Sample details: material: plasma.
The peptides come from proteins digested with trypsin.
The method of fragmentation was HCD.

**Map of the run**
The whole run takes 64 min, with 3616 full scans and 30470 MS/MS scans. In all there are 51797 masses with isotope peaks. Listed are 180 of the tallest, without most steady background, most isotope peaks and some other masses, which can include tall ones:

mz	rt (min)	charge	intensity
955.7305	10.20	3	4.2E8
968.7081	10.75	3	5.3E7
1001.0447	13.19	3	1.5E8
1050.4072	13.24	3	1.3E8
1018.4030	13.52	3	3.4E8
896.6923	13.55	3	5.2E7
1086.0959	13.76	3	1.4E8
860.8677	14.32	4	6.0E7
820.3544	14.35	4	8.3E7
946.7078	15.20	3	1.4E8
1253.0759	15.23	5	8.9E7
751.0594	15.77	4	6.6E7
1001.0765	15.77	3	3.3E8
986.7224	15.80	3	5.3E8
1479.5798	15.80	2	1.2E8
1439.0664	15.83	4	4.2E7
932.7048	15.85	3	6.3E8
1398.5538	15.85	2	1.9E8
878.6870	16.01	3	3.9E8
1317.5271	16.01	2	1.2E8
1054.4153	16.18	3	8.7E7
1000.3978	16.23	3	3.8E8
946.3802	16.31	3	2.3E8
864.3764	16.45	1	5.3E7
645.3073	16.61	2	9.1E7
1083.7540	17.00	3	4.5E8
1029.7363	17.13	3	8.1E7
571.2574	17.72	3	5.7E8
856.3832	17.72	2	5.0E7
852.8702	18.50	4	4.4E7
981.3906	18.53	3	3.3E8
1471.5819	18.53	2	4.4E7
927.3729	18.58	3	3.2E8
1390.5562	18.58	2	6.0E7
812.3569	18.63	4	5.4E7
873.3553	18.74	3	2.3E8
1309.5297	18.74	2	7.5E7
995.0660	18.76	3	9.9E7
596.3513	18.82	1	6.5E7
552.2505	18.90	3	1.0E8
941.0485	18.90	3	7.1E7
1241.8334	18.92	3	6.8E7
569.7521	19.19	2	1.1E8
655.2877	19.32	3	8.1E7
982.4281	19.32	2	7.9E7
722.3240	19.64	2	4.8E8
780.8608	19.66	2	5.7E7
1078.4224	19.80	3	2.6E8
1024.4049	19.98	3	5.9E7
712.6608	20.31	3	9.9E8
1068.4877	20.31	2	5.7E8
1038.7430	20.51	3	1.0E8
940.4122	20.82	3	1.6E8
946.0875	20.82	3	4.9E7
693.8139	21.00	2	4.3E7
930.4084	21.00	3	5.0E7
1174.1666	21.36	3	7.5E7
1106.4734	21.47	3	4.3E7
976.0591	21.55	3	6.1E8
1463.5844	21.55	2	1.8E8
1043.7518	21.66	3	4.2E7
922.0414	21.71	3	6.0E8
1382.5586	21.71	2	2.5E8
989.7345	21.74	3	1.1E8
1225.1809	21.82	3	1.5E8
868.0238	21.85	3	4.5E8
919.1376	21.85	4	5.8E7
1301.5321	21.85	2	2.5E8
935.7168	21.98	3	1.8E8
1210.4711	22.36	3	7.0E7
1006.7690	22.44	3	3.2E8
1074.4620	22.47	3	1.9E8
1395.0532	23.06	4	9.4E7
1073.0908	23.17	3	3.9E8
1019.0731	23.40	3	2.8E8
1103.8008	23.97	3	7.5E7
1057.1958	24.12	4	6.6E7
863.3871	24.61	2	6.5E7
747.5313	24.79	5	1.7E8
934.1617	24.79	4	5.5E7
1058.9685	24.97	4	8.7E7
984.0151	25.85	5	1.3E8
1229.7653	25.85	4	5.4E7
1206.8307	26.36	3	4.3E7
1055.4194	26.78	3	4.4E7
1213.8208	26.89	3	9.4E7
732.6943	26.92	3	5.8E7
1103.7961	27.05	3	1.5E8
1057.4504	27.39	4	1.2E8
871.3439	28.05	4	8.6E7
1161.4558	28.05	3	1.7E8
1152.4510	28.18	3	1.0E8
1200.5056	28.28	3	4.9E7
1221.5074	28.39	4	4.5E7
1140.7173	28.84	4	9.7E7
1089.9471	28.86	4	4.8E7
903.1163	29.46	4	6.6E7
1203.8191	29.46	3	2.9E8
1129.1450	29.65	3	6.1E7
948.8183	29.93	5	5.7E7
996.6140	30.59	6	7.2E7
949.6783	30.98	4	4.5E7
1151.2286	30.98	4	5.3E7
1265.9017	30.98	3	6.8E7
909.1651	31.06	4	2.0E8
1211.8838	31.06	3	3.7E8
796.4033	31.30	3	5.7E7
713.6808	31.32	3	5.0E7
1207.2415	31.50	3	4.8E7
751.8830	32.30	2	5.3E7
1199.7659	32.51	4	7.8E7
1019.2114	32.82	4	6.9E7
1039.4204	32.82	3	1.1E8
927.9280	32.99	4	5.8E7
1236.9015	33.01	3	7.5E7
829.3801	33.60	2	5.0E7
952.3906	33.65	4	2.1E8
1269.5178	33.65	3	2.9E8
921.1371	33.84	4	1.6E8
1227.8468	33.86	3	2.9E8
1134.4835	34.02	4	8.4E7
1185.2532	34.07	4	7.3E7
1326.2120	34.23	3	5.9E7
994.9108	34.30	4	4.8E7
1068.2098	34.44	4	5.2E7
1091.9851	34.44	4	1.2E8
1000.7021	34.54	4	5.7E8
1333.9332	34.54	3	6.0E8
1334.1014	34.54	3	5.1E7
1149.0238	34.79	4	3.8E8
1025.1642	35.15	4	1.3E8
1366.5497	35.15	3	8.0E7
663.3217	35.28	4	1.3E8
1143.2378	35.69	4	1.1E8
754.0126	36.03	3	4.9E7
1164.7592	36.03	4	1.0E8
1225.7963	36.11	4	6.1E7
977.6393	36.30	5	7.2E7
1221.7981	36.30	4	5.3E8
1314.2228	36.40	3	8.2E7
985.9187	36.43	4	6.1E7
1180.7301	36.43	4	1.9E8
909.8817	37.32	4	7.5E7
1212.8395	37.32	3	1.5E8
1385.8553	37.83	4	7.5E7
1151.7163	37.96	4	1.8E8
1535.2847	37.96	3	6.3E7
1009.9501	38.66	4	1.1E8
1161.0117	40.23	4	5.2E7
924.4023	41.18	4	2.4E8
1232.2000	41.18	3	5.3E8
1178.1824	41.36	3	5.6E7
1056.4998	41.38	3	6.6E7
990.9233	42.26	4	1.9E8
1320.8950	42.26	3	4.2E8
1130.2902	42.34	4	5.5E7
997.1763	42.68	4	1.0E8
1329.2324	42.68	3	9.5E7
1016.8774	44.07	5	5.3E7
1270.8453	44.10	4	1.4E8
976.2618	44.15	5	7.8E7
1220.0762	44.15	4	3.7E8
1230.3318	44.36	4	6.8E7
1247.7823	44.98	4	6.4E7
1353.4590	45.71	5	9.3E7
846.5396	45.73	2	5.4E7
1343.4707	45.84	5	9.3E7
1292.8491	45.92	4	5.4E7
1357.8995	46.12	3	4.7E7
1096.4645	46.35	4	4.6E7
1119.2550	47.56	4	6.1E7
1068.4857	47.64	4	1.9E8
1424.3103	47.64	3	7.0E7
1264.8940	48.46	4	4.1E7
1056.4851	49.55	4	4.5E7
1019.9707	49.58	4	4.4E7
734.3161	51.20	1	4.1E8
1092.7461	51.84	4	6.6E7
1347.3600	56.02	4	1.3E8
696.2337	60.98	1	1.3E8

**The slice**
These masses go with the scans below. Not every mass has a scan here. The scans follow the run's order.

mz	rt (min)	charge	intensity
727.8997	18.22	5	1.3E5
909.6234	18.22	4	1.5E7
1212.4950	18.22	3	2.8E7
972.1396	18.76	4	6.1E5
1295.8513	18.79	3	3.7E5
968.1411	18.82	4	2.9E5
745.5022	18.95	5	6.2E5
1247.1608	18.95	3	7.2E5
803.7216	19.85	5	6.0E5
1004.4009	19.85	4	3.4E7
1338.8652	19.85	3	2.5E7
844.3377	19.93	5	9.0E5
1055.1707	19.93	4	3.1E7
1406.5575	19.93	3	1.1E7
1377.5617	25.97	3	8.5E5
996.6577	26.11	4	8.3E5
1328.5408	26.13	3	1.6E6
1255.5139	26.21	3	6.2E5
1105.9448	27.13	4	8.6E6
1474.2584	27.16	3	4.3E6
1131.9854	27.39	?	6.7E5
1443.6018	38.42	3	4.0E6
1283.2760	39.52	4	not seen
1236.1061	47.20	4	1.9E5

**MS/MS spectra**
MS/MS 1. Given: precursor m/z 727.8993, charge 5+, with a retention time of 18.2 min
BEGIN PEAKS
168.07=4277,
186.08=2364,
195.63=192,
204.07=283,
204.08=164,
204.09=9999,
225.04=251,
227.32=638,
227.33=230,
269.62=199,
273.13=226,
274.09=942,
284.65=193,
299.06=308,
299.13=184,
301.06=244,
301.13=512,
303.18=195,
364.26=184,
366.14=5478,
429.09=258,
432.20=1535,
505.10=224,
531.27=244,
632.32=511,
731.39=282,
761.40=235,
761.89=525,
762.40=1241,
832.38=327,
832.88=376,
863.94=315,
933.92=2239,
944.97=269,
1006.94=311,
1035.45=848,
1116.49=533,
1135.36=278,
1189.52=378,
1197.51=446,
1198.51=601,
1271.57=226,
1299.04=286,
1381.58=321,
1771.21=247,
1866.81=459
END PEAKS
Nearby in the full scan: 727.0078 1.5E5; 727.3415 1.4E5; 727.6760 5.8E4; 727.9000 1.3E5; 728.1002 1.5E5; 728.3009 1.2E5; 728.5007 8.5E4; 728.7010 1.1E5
Potential peptides:
- HYTN[Glycan:HexNAc5Hex5Fuc1]SSQDVTVPC[Carbamidomethyl]R: 90%
Peak identities:
| m/z | ion |
|---|---|
| 168.07 | ox HexNAc-2H2O |
| 186.08 | ox HexNAc-H2O |
| 204.09 | ox HexNAc |
| 273.13 | a2 |
| 301.13 | b2 |
| 366.14 | ox HexHexNAc |
| 432.20 | y3 |
| 531.27 | y4 |
| 632.32 | y5 |
| 731.39 | y6 |
| 832.38 | Y0 2+ |
| 832.88 | Y0 2+ 13C |
| 933.92 | Y1 2+ |
| 1006.94 | Y1+Fuc 2+ |
| 1035.45 | Y2 2+ |
| 1116.49 | Y3 2+ |
| 1197.51 | Y4 2+ |
| 1866.81 | Y1 |

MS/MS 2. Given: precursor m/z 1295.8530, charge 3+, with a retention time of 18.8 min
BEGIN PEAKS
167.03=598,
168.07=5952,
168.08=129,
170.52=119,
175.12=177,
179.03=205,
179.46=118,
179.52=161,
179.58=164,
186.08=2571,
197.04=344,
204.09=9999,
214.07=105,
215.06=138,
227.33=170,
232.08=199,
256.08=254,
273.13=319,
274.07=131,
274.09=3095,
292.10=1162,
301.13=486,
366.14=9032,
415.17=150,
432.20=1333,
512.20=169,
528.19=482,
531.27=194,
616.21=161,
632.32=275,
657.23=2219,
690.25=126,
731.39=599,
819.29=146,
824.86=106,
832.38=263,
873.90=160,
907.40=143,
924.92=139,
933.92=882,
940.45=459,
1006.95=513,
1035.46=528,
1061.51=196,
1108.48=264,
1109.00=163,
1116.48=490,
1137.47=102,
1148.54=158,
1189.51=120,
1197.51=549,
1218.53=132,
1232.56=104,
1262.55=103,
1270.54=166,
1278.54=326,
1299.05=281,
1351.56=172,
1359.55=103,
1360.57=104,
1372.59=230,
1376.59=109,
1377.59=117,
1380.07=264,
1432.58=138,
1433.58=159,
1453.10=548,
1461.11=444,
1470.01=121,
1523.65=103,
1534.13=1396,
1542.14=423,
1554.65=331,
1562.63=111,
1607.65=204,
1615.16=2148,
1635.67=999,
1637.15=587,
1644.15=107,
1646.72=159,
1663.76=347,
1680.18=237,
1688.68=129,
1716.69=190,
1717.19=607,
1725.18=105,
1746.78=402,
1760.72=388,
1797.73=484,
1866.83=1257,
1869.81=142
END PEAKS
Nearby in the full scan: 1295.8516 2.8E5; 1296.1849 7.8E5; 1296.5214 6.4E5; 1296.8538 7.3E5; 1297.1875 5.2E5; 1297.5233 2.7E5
Potential peptides:
- HYTN[Glycan:HexNAc4Hex6Fuc1NeuAc1]SSQDVTVPC[Carbamidomethyl]R: 90%
Peak identities:
| m/z | ion |
|---|---|
| 168.07 | ox HexNAc-2H2O |
| 175.12 | y1 |
| 186.08 | ox HexNAc-H2O |
| 204.09 | ox HexNAc |
| 273.13 | a2 |
| 274.09 | ox NeuAc-H2O |
| 292.10 | ox NeuAc |
| 301.13 | b2 |
| 366.14 | ox HexHexNAc |
| 415.17 | y3-NH3 |
| 432.20 | y3 |
| 512.20 | ox HexHexNAcFuc |
| 528.19 | ox Hex2HexNAc |
| 531.27 | y4 |
| 632.32 | y5 |
| 657.23 | ox HexHexNAcNeuAc |
| 731.39 | y6 |
| 832.38 | Y0 2+ |
| 933.92 | Y1 2+ |
| 1006.95 | Y1+Fuc 2+ |
| 1035.46 | Y2 2+ |
| 1061.51 | y9 |
| 1108.48 | Y2+Fuc 2+ |
| 1116.48 | Y3 2+ |
| 1148.54 | y10 |
| 1197.51 | Y4 2+ |
| 1232.56 | b11 |
| 1278.54 | Y5 2+ |
| 1663.76 | Y0 |
| 1866.83 | Y1 |

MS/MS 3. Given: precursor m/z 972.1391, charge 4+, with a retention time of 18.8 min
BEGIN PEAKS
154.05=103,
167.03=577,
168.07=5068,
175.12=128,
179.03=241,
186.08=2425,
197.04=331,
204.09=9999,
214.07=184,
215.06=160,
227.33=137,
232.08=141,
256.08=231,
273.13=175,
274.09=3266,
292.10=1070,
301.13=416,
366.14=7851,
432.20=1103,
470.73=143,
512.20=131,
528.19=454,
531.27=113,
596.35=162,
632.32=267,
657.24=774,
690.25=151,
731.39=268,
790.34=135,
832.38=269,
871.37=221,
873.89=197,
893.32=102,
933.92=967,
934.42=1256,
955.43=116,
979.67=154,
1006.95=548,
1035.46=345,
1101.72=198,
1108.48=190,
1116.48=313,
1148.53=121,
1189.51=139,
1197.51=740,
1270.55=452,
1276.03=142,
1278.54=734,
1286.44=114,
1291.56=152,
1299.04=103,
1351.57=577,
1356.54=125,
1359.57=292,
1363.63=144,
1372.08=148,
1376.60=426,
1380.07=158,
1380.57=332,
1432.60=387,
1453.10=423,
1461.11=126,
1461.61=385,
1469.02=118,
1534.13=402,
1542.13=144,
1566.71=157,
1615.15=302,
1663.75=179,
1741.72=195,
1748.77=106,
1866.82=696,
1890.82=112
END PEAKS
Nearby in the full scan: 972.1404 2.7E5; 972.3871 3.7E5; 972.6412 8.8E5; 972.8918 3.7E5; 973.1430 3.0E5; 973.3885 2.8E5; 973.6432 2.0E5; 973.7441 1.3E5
Potential peptides:
- HYTN[Glycan:HexNAc4Hex6Fuc1NeuAc1]SSQDVTVPC[Carbamidomethyl]R: 90%
Peak identities:
| m/z | ion |
|---|---|
| 168.07 | ox HexNAc-2H2O |
| 175.12 | y1 |
| 186.08 | ox HexNAc-H2O |
| 204.09 | ox HexNAc |
| 273.13 | a2 |
| 274.09 | ox NeuAc-H2O |
| 292.10 | ox NeuAc |
| 301.13 | b2 |
| 366.14 | ox HexHexNAc |
| 432.20 | y3 |
| 512.20 | ox HexHexNAcFuc |
| 528.19 | ox Hex2HexNAc |
| 531.27 | y4 |
| 632.32 | y5 |
| 657.24 | ox HexHexNAcNeuAc |
| 731.39 | y6 |
| 832.38 | Y0 2+ |
| 933.92 | Y1 2+ |
| 934.42 | Y1 2+ 13C |
| 1006.95 | Y1+Fuc 2+ |
| 1035.46 | Y2 2+ |
| 1108.48 | Y2+Fuc 2+ |
| 1116.48 | Y3 2+ |
| 1197.51 | Y4 2+ |
| 1278.54 | Y5 2+ |
| 1363.63 | y12 |
| 1663.75 | Y0 |
| 1866.82 | Y1 |

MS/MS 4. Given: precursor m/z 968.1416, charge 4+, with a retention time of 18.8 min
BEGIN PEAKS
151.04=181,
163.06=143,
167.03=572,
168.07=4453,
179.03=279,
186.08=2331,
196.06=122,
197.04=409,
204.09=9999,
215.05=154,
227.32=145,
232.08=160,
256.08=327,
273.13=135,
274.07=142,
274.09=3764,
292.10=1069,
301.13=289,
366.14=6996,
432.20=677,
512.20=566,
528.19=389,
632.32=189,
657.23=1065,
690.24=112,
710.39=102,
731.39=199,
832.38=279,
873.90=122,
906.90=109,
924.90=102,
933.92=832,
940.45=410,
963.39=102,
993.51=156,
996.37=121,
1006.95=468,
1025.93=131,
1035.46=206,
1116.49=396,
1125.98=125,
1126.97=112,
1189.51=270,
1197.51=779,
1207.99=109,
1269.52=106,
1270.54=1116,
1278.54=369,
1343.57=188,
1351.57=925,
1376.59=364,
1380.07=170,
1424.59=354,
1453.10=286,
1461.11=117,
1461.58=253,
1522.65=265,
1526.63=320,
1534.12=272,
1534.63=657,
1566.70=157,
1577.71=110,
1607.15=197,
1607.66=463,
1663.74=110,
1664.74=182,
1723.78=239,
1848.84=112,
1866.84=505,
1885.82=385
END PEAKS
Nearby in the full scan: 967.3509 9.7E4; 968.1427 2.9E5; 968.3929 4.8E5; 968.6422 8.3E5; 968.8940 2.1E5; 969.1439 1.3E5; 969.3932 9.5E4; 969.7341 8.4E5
Potential peptides:
- HYTNSSQDVTVPC[Carbamidomethyl]R with an N-glycan of about 2206 Da, composition not settled: 90%
Peak identities:
| m/z | ion |
|---|---|
| 168.07 | ox HexNAc-2H2O |
| 186.08 | ox HexNAc-H2O |
| 204.09 | ox HexNAc |
| 273.13 | a2 |
| 274.09 | ox NeuAc-H2O |
| 292.10 | ox NeuAc |
| 301.13 | b2 |
| 366.14 | ox HexHexNAc |
| 432.20 | y3 |
| 512.20 | ox HexHexNAcFuc |
| 528.19 | ox Hex2HexNAc |
| 632.32 | y5 |
| 657.23 | ox HexHexNAcNeuAc |
| 731.39 | y6 |
| 832.38 | Y0 2+ |
| 933.92 | Y1 2+ |
| 1006.95 | Y1+Fuc 2+ |
| 1035.46 | Y2 2+ |
| 1116.49 | Y3 2+ |
| 1197.51 | Y4 2+ |
| 1278.54 | Y5 2+ |
| 1663.74 | Y0 |
| 1664.74 | Y0 13C |
| 1866.84 | Y1 |

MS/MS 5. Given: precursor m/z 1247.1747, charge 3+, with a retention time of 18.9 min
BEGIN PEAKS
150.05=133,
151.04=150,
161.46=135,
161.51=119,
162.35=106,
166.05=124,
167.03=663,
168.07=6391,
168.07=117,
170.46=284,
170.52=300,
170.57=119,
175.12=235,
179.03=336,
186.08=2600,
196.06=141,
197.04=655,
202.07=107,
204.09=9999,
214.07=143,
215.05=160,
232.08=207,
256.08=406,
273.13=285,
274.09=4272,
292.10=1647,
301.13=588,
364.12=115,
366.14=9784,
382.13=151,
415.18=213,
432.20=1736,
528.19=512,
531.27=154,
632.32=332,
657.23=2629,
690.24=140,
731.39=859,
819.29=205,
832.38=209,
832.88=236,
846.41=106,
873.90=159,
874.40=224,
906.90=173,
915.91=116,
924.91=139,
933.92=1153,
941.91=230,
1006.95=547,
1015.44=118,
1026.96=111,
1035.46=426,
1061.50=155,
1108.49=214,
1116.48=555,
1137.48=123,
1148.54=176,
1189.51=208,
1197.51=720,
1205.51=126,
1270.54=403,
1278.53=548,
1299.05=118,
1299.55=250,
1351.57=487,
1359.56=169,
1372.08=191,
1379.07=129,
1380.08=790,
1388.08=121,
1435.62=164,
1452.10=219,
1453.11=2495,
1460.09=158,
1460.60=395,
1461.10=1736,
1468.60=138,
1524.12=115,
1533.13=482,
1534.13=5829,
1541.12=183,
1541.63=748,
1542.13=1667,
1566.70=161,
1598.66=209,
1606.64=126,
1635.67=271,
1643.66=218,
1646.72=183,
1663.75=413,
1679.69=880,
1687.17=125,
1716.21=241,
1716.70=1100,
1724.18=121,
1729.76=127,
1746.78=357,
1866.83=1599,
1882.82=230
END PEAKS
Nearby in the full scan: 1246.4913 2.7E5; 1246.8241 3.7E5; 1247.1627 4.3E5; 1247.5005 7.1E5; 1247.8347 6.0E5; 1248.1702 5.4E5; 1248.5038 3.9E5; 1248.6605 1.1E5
Potential peptides:
- HYTNSSQDVTVPC[Carbamidomethyl]R, glycosylated (about 2076 Da of glycan, composition uncertain): 90%
Peak identities:
| m/z | ion |
|---|---|
| 168.07 | ox HexNAc-2H2O |
| 175.12 | y1 |
| 186.08 | ox HexNAc-H2O |
| 204.09 | ox HexNAc |
| 273.13 | a2 |
| 274.09 | ox NeuAc-H2O |
| 292.10 | ox NeuAc |
| 301.13 | b2 |
| 366.14 | ox HexHexNAc |
| 415.18 | y3-NH3 |
| 432.20 | y3 |
| 528.19 | ox Hex2HexNAc |
| 531.27 | y4 |
| 632.32 | y5 |
| 657.23 | ox HexHexNAcNeuAc |
| 731.39 | y6 |
| 832.38 | Y0 2+ |
| 832.88 | Y0 2+ 13C |
| 846.41 | y7 |
| 933.92 | Y1 2+ |
| 1035.46 | Y2 2+ |
| 1061.50 | y9 |
| 1148.54 | y10 |
| 1197.51 | Y4 2+ |
| 1278.53 | Y5 2+ |
| 1663.75 | Y0 |
| 1866.83 | Y1 |

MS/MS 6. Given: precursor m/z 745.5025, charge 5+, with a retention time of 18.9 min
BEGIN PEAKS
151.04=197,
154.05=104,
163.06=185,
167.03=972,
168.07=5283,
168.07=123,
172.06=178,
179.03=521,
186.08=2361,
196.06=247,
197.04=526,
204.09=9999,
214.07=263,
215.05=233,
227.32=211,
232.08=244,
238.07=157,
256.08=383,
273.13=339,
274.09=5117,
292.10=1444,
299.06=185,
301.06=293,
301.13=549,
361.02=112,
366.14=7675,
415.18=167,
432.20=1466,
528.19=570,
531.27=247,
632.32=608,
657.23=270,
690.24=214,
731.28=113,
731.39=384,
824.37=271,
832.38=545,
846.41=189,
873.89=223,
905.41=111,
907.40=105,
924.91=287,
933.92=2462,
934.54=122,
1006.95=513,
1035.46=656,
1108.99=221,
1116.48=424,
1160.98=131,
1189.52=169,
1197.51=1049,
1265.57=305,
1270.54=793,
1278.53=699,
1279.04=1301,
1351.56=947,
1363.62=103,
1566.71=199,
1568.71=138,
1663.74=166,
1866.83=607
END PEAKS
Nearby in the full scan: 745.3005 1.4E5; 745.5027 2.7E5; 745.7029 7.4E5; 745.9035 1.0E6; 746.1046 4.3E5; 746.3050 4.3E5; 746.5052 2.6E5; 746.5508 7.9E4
Potential peptides:
- HYTN[Glycan:HexNAc4Hex5Fuc1NeuAc1]SSQDVTVPC[Carbamidomethyl]R: 90%
Peak identities:
| m/z | ion |
|---|---|
| 168.07 | ox HexNAc-2H2O |
| 186.08 | ox HexNAc-H2O |
| 204.09 | ox HexNAc |
| 273.13 | a2 |
| 274.09 | ox NeuAc-H2O |
| 292.10 | ox NeuAc |
| 301.13 | b2 |
| 366.14 | ox HexHexNAc |
| 415.18 | y3-NH3 |
| 432.20 | y3 |
| 528.19 | ox Hex2HexNAc |
| 531.27 | y4 |
| 632.32 | y5 |
| 657.23 | ox HexHexNAcNeuAc |
| 731.39 | y6 |
| 832.38 | Y0 2+ |
| 846.41 | y7 |
| 933.92 | Y1 2+ |
| 1006.95 | Y1+Fuc 2+ |
| 1035.46 | Y2 2+ |
| 1197.51 | Y4 2+ |
| 1278.53 | Y5 2+ |
| 1279.04 | Y5 2+ 13C |
| 1363.62 | y12 |
| 1663.74 | Y0 |
| 1866.83 | Y1 |

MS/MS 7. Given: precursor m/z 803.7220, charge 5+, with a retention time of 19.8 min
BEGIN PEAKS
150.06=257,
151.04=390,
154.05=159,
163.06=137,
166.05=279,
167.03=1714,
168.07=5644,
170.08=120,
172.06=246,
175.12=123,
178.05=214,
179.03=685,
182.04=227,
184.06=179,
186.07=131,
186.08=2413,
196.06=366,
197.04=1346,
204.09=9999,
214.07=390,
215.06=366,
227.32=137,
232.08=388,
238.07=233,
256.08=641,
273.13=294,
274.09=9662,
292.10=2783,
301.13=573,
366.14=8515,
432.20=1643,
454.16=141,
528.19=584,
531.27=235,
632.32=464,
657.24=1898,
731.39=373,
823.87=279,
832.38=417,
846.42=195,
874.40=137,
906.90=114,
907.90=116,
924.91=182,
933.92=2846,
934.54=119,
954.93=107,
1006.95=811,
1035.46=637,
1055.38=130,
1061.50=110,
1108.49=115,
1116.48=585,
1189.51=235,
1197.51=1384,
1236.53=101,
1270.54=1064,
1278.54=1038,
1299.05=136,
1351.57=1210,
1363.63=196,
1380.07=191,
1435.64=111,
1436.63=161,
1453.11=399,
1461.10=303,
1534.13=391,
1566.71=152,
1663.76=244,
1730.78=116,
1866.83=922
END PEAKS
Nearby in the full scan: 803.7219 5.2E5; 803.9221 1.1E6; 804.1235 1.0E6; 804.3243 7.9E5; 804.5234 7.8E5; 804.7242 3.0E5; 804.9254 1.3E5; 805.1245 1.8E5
Potential peptides:
- HYTN[Glycan:HexNAc4Hex5Fuc1NeuAc2]SSQDVTVPC[Carbamidomethyl]R: 90%
Peak identities:
| m/z | ion |
|---|---|
| 168.07 | ox HexNAc-2H2O |
| 175.12 | y1 |
| 186.08 | ox HexNAc-H2O |
| 204.09 | ox HexNAc |
| 273.13 | a2 |
| 274.09 | ox NeuAc-H2O |
| 292.10 | ox NeuAc |
| 301.13 | b2 |
| 366.14 | ox HexHexNAc |
| 432.20 | y3 |
| 528.19 | ox Hex2HexNAc |
| 531.27 | y4 |
| 632.32 | y5 |
| 657.24 | ox HexHexNAcNeuAc |
| 731.39 | y6 |
| 832.38 | Y0 2+ |
| 846.42 | y7 |
| 933.92 | Y1 2+ |
| 1006.95 | Y1+Fuc 2+ |
| 1035.46 | Y2 2+ |
| 1061.50 | y9 |
| 1108.49 | Y2+Fuc 2+ |
| 1116.48 | Y3 2+ |
| 1197.51 | Y4 2+ |
| 1278.54 | Y5 2+ |
| 1363.63 | y12 |
| 1663.76 | Y0 |
| 1866.83 | Y1 |

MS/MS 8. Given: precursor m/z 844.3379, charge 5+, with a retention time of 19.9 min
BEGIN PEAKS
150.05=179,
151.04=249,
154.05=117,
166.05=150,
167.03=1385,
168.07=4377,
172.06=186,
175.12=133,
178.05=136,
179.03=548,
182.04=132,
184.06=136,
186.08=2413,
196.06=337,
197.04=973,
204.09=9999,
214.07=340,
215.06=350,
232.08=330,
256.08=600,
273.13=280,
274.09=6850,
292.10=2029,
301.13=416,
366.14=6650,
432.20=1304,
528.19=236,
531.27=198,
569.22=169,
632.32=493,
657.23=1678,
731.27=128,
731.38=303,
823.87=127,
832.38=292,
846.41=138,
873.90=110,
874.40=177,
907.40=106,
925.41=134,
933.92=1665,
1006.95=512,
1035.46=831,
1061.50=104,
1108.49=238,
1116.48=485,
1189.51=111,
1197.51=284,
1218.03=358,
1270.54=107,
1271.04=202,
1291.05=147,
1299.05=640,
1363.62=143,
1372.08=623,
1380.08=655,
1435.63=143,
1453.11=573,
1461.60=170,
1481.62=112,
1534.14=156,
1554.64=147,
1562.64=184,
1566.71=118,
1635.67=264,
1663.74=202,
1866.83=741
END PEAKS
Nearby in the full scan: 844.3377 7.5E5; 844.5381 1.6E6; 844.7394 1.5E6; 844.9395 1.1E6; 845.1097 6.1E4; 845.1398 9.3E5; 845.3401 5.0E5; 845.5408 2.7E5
Potential peptides:
- HYTN[Glycan:HexNAc5Hex5Fuc1NeuAc2]SSQDVTVPC[Carbamidomethyl]R: 90%
Peak identities:
| m/z | ion |
|---|---|
| 168.07 | ox HexNAc-2H2O |
| 175.12 | y1 |
| 186.08 | ox HexNAc-H2O |
| 204.09 | ox HexNAc |
| 273.13 | a2 |
| 274.09 | ox NeuAc-H2O |
| 292.10 | ox NeuAc |
| 301.13 | b2 |
| 366.14 | ox HexHexNAc |
| 432.20 | y3 |
| 528.19 | ox Hex2HexNAc |
| 531.27 | y4 |
| 632.32 | y5 |
| 657.23 | ox HexHexNAcNeuAc |
| 731.38 | y6 |
| 832.38 | Y0 2+ |
| 846.41 | y7 |
| 933.92 | Y1 2+ |
| 1006.95 | Y1+Fuc 2+ |
| 1035.46 | Y2 2+ |
| 1061.50 | y9 |
| 1108.49 | Y2+Fuc 2+ |
| 1116.48 | Y3 2+ |
| 1197.51 | Y4 2+ |
| 1363.62 | y12 |
| 1663.74 | Y0 |
| 1866.83 | Y1 |

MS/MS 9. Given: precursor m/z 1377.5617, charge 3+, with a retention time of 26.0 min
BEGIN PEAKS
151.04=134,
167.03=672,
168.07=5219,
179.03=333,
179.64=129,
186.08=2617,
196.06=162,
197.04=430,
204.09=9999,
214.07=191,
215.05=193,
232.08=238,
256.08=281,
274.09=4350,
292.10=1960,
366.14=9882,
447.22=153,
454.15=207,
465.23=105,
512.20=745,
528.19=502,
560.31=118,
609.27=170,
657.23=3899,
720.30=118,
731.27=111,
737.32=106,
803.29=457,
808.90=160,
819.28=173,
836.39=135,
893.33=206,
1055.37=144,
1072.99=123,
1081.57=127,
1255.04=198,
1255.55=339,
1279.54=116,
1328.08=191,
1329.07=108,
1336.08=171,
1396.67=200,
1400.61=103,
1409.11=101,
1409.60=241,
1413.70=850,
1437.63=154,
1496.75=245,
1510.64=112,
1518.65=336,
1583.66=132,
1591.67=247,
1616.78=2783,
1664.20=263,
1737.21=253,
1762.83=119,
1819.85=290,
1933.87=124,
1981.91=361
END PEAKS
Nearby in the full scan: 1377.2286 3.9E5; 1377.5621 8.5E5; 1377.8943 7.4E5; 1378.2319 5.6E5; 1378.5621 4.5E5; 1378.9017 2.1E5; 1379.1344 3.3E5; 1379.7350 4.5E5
Potential peptides:
- ITYSIVQTN[Glycan:HexNAc5Hex6Fuc1NeuAc2]C[Carbamidomethyl]SK as its M+1 isotope: 90%
Peak identities:
| m/z | ion |
|---|---|
| 168.07 | ox HexNAc-2H2O |
| 186.08 | ox HexNAc-H2O |
| 204.09 | ox HexNAc |
| 274.09 | ox NeuAc-H2O |
| 292.10 | ox NeuAc |
| 366.14 | ox HexHexNAc |
| 447.22 | b4-H2O |
| 465.23 | b4 |
| 512.20 | ox HexHexNAcFuc |
| 528.19 | ox Hex2HexNAc |
| 560.31 | b5-H2O |
| 609.27 | y5 |
| 657.23 | ox HexHexNAcNeuAc |
| 720.30 | y6-NH3 |
| 737.32 | y6 |
| 808.90 | Y1 2+ |
| 836.39 | y7 |
| 1413.70 | Y0 |
| 1616.78 | Y1 |
| 1762.83 | Y1+Fuc |
| 1819.85 | Y2 |
| 1981.91 | Y3 |

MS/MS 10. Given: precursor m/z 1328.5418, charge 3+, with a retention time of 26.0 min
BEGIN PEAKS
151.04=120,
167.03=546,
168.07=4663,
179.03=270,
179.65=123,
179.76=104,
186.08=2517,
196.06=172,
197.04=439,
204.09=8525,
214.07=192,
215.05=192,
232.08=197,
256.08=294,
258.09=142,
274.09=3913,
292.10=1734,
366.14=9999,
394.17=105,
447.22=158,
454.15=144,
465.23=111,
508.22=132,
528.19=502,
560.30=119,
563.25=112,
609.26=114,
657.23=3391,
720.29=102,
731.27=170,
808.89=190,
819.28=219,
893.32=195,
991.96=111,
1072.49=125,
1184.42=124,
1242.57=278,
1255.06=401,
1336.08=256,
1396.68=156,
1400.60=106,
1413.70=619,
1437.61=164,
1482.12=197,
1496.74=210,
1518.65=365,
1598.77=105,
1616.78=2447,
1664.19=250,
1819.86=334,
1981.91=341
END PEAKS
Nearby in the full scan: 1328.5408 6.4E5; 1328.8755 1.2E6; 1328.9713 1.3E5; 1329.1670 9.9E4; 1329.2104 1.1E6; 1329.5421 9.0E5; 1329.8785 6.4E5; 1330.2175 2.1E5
Potential peptides:
- ITYSIVQTN[Glycan:HexNAc5Hex6NeuAc2]C[Carbamidomethyl]SK: 90%
Peak identities:
| m/z | ion |
|---|---|
| 168.07 | ox HexNAc-2H2O |
| 186.08 | ox HexNAc-H2O |
| 204.09 | ox HexNAc |
| 274.09 | ox NeuAc-H2O |
| 292.10 | ox NeuAc |
| 366.14 | ox HexHexNAc |
| 394.17 | y3 |
| 447.22 | b4-H2O |
| 465.23 | b4 |
| 508.22 | y4 |
| 528.19 | ox Hex2HexNAc |
| 560.30 | b5-H2O |
| 609.26 | y5 |
| 657.23 | ox HexHexNAcNeuAc |
| 720.29 | y6-NH3 |
| 808.89 | Y1 2+ |
| 1072.49 | Y4 2+ |
| 1413.70 | Y0 |
| 1616.78 | Y1 |
| 1819.86 | Y2 |
| 1981.91 | Y3 |

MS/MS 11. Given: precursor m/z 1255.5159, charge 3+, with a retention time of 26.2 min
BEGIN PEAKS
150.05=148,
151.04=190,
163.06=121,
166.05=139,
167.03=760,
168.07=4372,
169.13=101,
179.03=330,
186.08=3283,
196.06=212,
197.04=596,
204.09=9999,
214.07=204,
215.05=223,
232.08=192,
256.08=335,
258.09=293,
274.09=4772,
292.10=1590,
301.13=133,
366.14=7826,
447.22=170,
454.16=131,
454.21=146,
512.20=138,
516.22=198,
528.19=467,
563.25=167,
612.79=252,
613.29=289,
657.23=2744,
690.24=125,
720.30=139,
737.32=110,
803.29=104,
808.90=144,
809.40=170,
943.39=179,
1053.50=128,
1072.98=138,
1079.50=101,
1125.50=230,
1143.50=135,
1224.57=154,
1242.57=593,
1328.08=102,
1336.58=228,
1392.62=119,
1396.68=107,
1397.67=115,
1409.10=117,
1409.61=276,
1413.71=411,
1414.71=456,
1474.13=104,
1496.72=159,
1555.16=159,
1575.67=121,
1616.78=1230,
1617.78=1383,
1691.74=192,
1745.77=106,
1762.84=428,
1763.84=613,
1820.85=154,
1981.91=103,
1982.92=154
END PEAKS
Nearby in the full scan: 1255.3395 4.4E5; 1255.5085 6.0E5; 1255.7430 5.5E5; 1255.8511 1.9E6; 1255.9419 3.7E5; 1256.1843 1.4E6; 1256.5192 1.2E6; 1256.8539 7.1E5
Potential peptides: unknown

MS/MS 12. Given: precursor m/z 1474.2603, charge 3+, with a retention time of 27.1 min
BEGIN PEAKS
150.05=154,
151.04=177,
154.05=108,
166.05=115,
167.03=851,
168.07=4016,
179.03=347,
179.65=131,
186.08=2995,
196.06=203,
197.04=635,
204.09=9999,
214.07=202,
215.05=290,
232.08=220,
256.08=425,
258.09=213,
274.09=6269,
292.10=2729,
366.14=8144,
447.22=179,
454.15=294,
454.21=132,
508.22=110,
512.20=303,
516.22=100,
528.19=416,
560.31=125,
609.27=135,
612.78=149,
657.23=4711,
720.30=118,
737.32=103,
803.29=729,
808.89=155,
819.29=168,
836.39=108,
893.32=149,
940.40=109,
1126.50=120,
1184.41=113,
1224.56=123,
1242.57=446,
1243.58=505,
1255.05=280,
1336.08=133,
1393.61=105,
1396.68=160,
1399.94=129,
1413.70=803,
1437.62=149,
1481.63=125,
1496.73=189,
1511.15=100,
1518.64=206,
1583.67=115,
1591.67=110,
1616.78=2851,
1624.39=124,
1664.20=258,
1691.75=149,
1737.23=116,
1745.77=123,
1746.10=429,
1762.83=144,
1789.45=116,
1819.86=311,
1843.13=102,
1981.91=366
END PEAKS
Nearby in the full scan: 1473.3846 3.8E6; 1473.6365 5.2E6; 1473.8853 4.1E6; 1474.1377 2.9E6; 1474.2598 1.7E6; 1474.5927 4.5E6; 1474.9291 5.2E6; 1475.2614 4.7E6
Potential peptides:
- ITYSIVQTN[Glycan:HexNAc5Hex6Fuc1NeuAc3]C[Carbamidomethyl]SK: 90%
Peak identities:
| m/z | ion |
|---|---|
| 168.07 | ox HexNAc-2H2O |
| 186.08 | ox HexNAc-H2O |
| 204.09 | ox HexNAc |
| 274.09 | ox NeuAc-H2O |
| 292.10 | ox NeuAc |
| 366.14 | ox HexHexNAc |
| 447.22 | b4-H2O |
| 508.22 | y4 |
| 512.20 | ox HexHexNAcFuc |
| 528.19 | ox Hex2HexNAc |
| 560.31 | b5-H2O |
| 609.27 | y5 |
| 657.23 | ox HexHexNAcNeuAc |
| 720.30 | y6-NH3 |
| 737.32 | y6 |
| 808.89 | Y1 2+ |
| 836.39 | y7 |
| 1413.70 | Y0 |
| 1616.78 | Y1 |
| 1762.83 | Y1+Fuc |
| 1819.86 | Y2 |
| 1981.91 | Y3 |

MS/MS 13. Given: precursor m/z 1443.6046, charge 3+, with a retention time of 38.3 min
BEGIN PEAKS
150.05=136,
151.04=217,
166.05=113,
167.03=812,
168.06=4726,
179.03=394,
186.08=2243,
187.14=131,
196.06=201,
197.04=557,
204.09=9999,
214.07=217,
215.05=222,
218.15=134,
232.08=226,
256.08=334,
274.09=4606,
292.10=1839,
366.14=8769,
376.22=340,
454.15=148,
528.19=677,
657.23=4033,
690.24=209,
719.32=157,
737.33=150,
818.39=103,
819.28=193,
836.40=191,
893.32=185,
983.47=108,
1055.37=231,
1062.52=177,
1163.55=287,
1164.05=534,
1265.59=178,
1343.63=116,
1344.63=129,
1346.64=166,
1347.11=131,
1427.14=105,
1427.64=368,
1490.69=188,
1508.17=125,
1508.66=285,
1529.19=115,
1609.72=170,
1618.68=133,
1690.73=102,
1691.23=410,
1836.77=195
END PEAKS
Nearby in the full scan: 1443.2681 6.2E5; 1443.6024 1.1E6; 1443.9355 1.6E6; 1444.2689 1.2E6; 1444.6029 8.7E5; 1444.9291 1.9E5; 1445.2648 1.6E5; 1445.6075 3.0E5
Potential peptides:
- TLYETEVFSTDFSN[Glycan:HexNAc4Hex5NeuAc2]ISAAK as its M+1 isotope: 90%
Peak identities:
| m/z | ion |
|---|---|
| 168.06 | ox HexNAc-2H2O |
| 186.08 | ox HexNAc-H2O |
| 187.14 | a2 |
| 204.09 | ox HexNAc |
| 218.15 | y2 |
| 274.09 | ox NeuAc-H2O |
| 292.10 | ox NeuAc |
| 366.14 | ox HexHexNAc |
| 376.22 | y4 |
| 528.19 | ox Hex2HexNAc |
| 657.23 | ox HexHexNAcNeuAc |
| 719.32 | b6-H2O |
| 737.33 | b6 |
| 818.39 | b7-H2O |
| 836.40 | b7 |
| 983.47 | b8 |
| 1163.55 | Y1 2+ |
| 1164.05 | Y1 2+ 13C |
| 1427.14 | Y4 2+ |
| 1427.64 | Y4 2+ 13C |
| 1508.17 | Y5 2+ |

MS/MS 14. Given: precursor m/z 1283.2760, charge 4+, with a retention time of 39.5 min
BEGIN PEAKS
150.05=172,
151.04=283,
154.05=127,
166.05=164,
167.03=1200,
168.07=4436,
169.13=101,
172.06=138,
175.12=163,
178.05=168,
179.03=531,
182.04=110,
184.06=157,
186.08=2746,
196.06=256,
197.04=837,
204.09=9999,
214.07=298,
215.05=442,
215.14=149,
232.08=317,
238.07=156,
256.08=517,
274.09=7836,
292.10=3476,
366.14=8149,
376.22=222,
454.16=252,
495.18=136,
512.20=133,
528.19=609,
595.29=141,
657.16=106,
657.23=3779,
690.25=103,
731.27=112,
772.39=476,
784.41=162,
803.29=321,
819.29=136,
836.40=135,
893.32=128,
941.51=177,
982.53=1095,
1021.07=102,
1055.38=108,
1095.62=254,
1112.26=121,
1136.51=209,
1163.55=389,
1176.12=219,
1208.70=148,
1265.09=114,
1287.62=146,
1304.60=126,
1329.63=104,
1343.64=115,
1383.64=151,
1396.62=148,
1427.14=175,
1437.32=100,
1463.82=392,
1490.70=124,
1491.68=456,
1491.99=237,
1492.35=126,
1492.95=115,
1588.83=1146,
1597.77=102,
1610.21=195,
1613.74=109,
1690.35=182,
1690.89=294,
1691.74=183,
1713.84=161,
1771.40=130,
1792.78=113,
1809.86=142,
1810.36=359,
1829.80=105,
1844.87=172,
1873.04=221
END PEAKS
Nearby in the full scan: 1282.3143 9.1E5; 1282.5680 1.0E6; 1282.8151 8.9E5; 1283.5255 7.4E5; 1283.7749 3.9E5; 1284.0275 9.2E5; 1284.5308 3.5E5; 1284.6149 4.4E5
Potential peptides: not identified

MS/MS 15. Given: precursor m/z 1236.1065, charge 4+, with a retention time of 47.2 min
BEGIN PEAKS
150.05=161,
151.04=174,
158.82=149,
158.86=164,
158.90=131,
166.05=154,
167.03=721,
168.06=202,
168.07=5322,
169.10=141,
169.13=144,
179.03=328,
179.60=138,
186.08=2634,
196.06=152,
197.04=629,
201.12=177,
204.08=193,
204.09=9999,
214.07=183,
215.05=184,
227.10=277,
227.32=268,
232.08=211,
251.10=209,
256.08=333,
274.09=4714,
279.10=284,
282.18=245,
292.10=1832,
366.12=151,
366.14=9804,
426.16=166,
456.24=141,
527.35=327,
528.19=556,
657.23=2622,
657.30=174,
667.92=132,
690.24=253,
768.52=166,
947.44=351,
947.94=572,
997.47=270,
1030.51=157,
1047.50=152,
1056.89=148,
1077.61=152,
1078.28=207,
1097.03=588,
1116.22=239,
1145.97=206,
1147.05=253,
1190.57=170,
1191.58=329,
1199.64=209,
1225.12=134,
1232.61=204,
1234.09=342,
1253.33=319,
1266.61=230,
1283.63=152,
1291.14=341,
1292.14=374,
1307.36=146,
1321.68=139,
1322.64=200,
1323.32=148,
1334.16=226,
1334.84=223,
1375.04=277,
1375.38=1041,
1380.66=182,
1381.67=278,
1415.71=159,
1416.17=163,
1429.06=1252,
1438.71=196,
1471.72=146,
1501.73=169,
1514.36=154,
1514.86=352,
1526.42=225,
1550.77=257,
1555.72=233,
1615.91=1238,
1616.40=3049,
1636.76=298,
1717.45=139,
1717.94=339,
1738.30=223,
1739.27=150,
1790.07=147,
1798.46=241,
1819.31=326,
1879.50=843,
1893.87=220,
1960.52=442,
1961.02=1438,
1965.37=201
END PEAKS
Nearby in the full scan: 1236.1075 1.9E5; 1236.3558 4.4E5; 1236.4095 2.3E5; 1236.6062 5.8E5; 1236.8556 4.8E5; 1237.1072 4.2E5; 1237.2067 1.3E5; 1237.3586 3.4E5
Potential peptides: not identified

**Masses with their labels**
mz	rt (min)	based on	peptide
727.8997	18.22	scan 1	HYTN[Glycan:HexNAc5Hex5Fuc1]SSQDVTVPC[Carbamidomethyl]R
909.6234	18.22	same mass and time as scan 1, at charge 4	HYTN[Glycan:HexNAc5Hex5Fuc1]SSQDVTVPC[Carbamidomethyl]R
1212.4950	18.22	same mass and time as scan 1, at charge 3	HYTN[Glycan:HexNAc5Hex5Fuc1]SSQDVTVPC[Carbamidomethyl]R
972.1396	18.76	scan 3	HYTN[Glycan:HexNAc4Hex6Fuc1NeuAc1]SSQDVTVPC[Carbamidomethyl]R
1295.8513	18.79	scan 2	HYTN[Glycan:HexNAc4Hex6Fuc1NeuAc1]SSQDVTVPC[Carbamidomethyl]R
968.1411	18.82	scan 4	HYTNSSQDVTVPC[Carbamidomethyl]R with an N-glycan of about 2206 Da, composition not settled
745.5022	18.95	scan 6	HYTN[Glycan:HexNAc4Hex5Fuc1NeuAc1]SSQDVTVPC[Carbamidomethyl]R
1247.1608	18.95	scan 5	HYTNSSQDVTVPC[Carbamidomethyl]R, glycosylated (about 2076 Da of glycan, composition uncertain)
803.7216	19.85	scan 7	HYTN[Glycan:HexNAc4Hex5Fuc1NeuAc2]SSQDVTVPC[Carbamidomethyl]R
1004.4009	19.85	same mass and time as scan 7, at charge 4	HYTN[Glycan:HexNAc4Hex5Fuc1NeuAc2]SSQDVTVPC[Carbamidomethyl]R
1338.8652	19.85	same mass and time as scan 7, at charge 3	HYTN[Glycan:HexNAc4Hex5Fuc1NeuAc2]SSQDVTVPC[Carbamidomethyl]R
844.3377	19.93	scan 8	HYTN[Glycan:HexNAc5Hex5Fuc1NeuAc2]SSQDVTVPC[Carbamidomethyl]R
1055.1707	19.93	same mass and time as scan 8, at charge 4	HYTN[Glycan:HexNAc5Hex5Fuc1NeuAc2]SSQDVTVPC[Carbamidomethyl]R
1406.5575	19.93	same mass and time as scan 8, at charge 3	HYTN[Glycan:HexNAc5Hex5Fuc1NeuAc2]SSQDVTVPC[Carbamidomethyl]R
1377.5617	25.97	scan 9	ITYSIVQTN[Glycan:HexNAc5Hex6Fuc1NeuAc2]C[Carbamidomethyl]SK as its M+1 isotope
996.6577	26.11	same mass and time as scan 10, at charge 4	ITYSIVQTN[Glycan:HexNAc5Hex6NeuAc2]C[Carbamidomethyl]SK
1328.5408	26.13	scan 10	ITYSIVQTN[Glycan:HexNAc5Hex6NeuAc2]C[Carbamidomethyl]SK
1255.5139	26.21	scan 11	unlabelled
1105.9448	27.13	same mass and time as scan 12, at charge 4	ITYSIVQTN[Glycan:HexNAc5Hex6Fuc1NeuAc3]C[Carbamidomethyl]SK
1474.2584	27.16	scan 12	ITYSIVQTN[Glycan:HexNAc5Hex6Fuc1NeuAc3]C[Carbamidomethyl]SK
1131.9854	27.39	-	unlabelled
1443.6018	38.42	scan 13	TLYETEVFSTDFSN[Glycan:HexNAc4Hex5NeuAc2]ISAAK as its M+1 isotope
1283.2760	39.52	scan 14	unlabelled
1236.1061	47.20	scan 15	unlabelled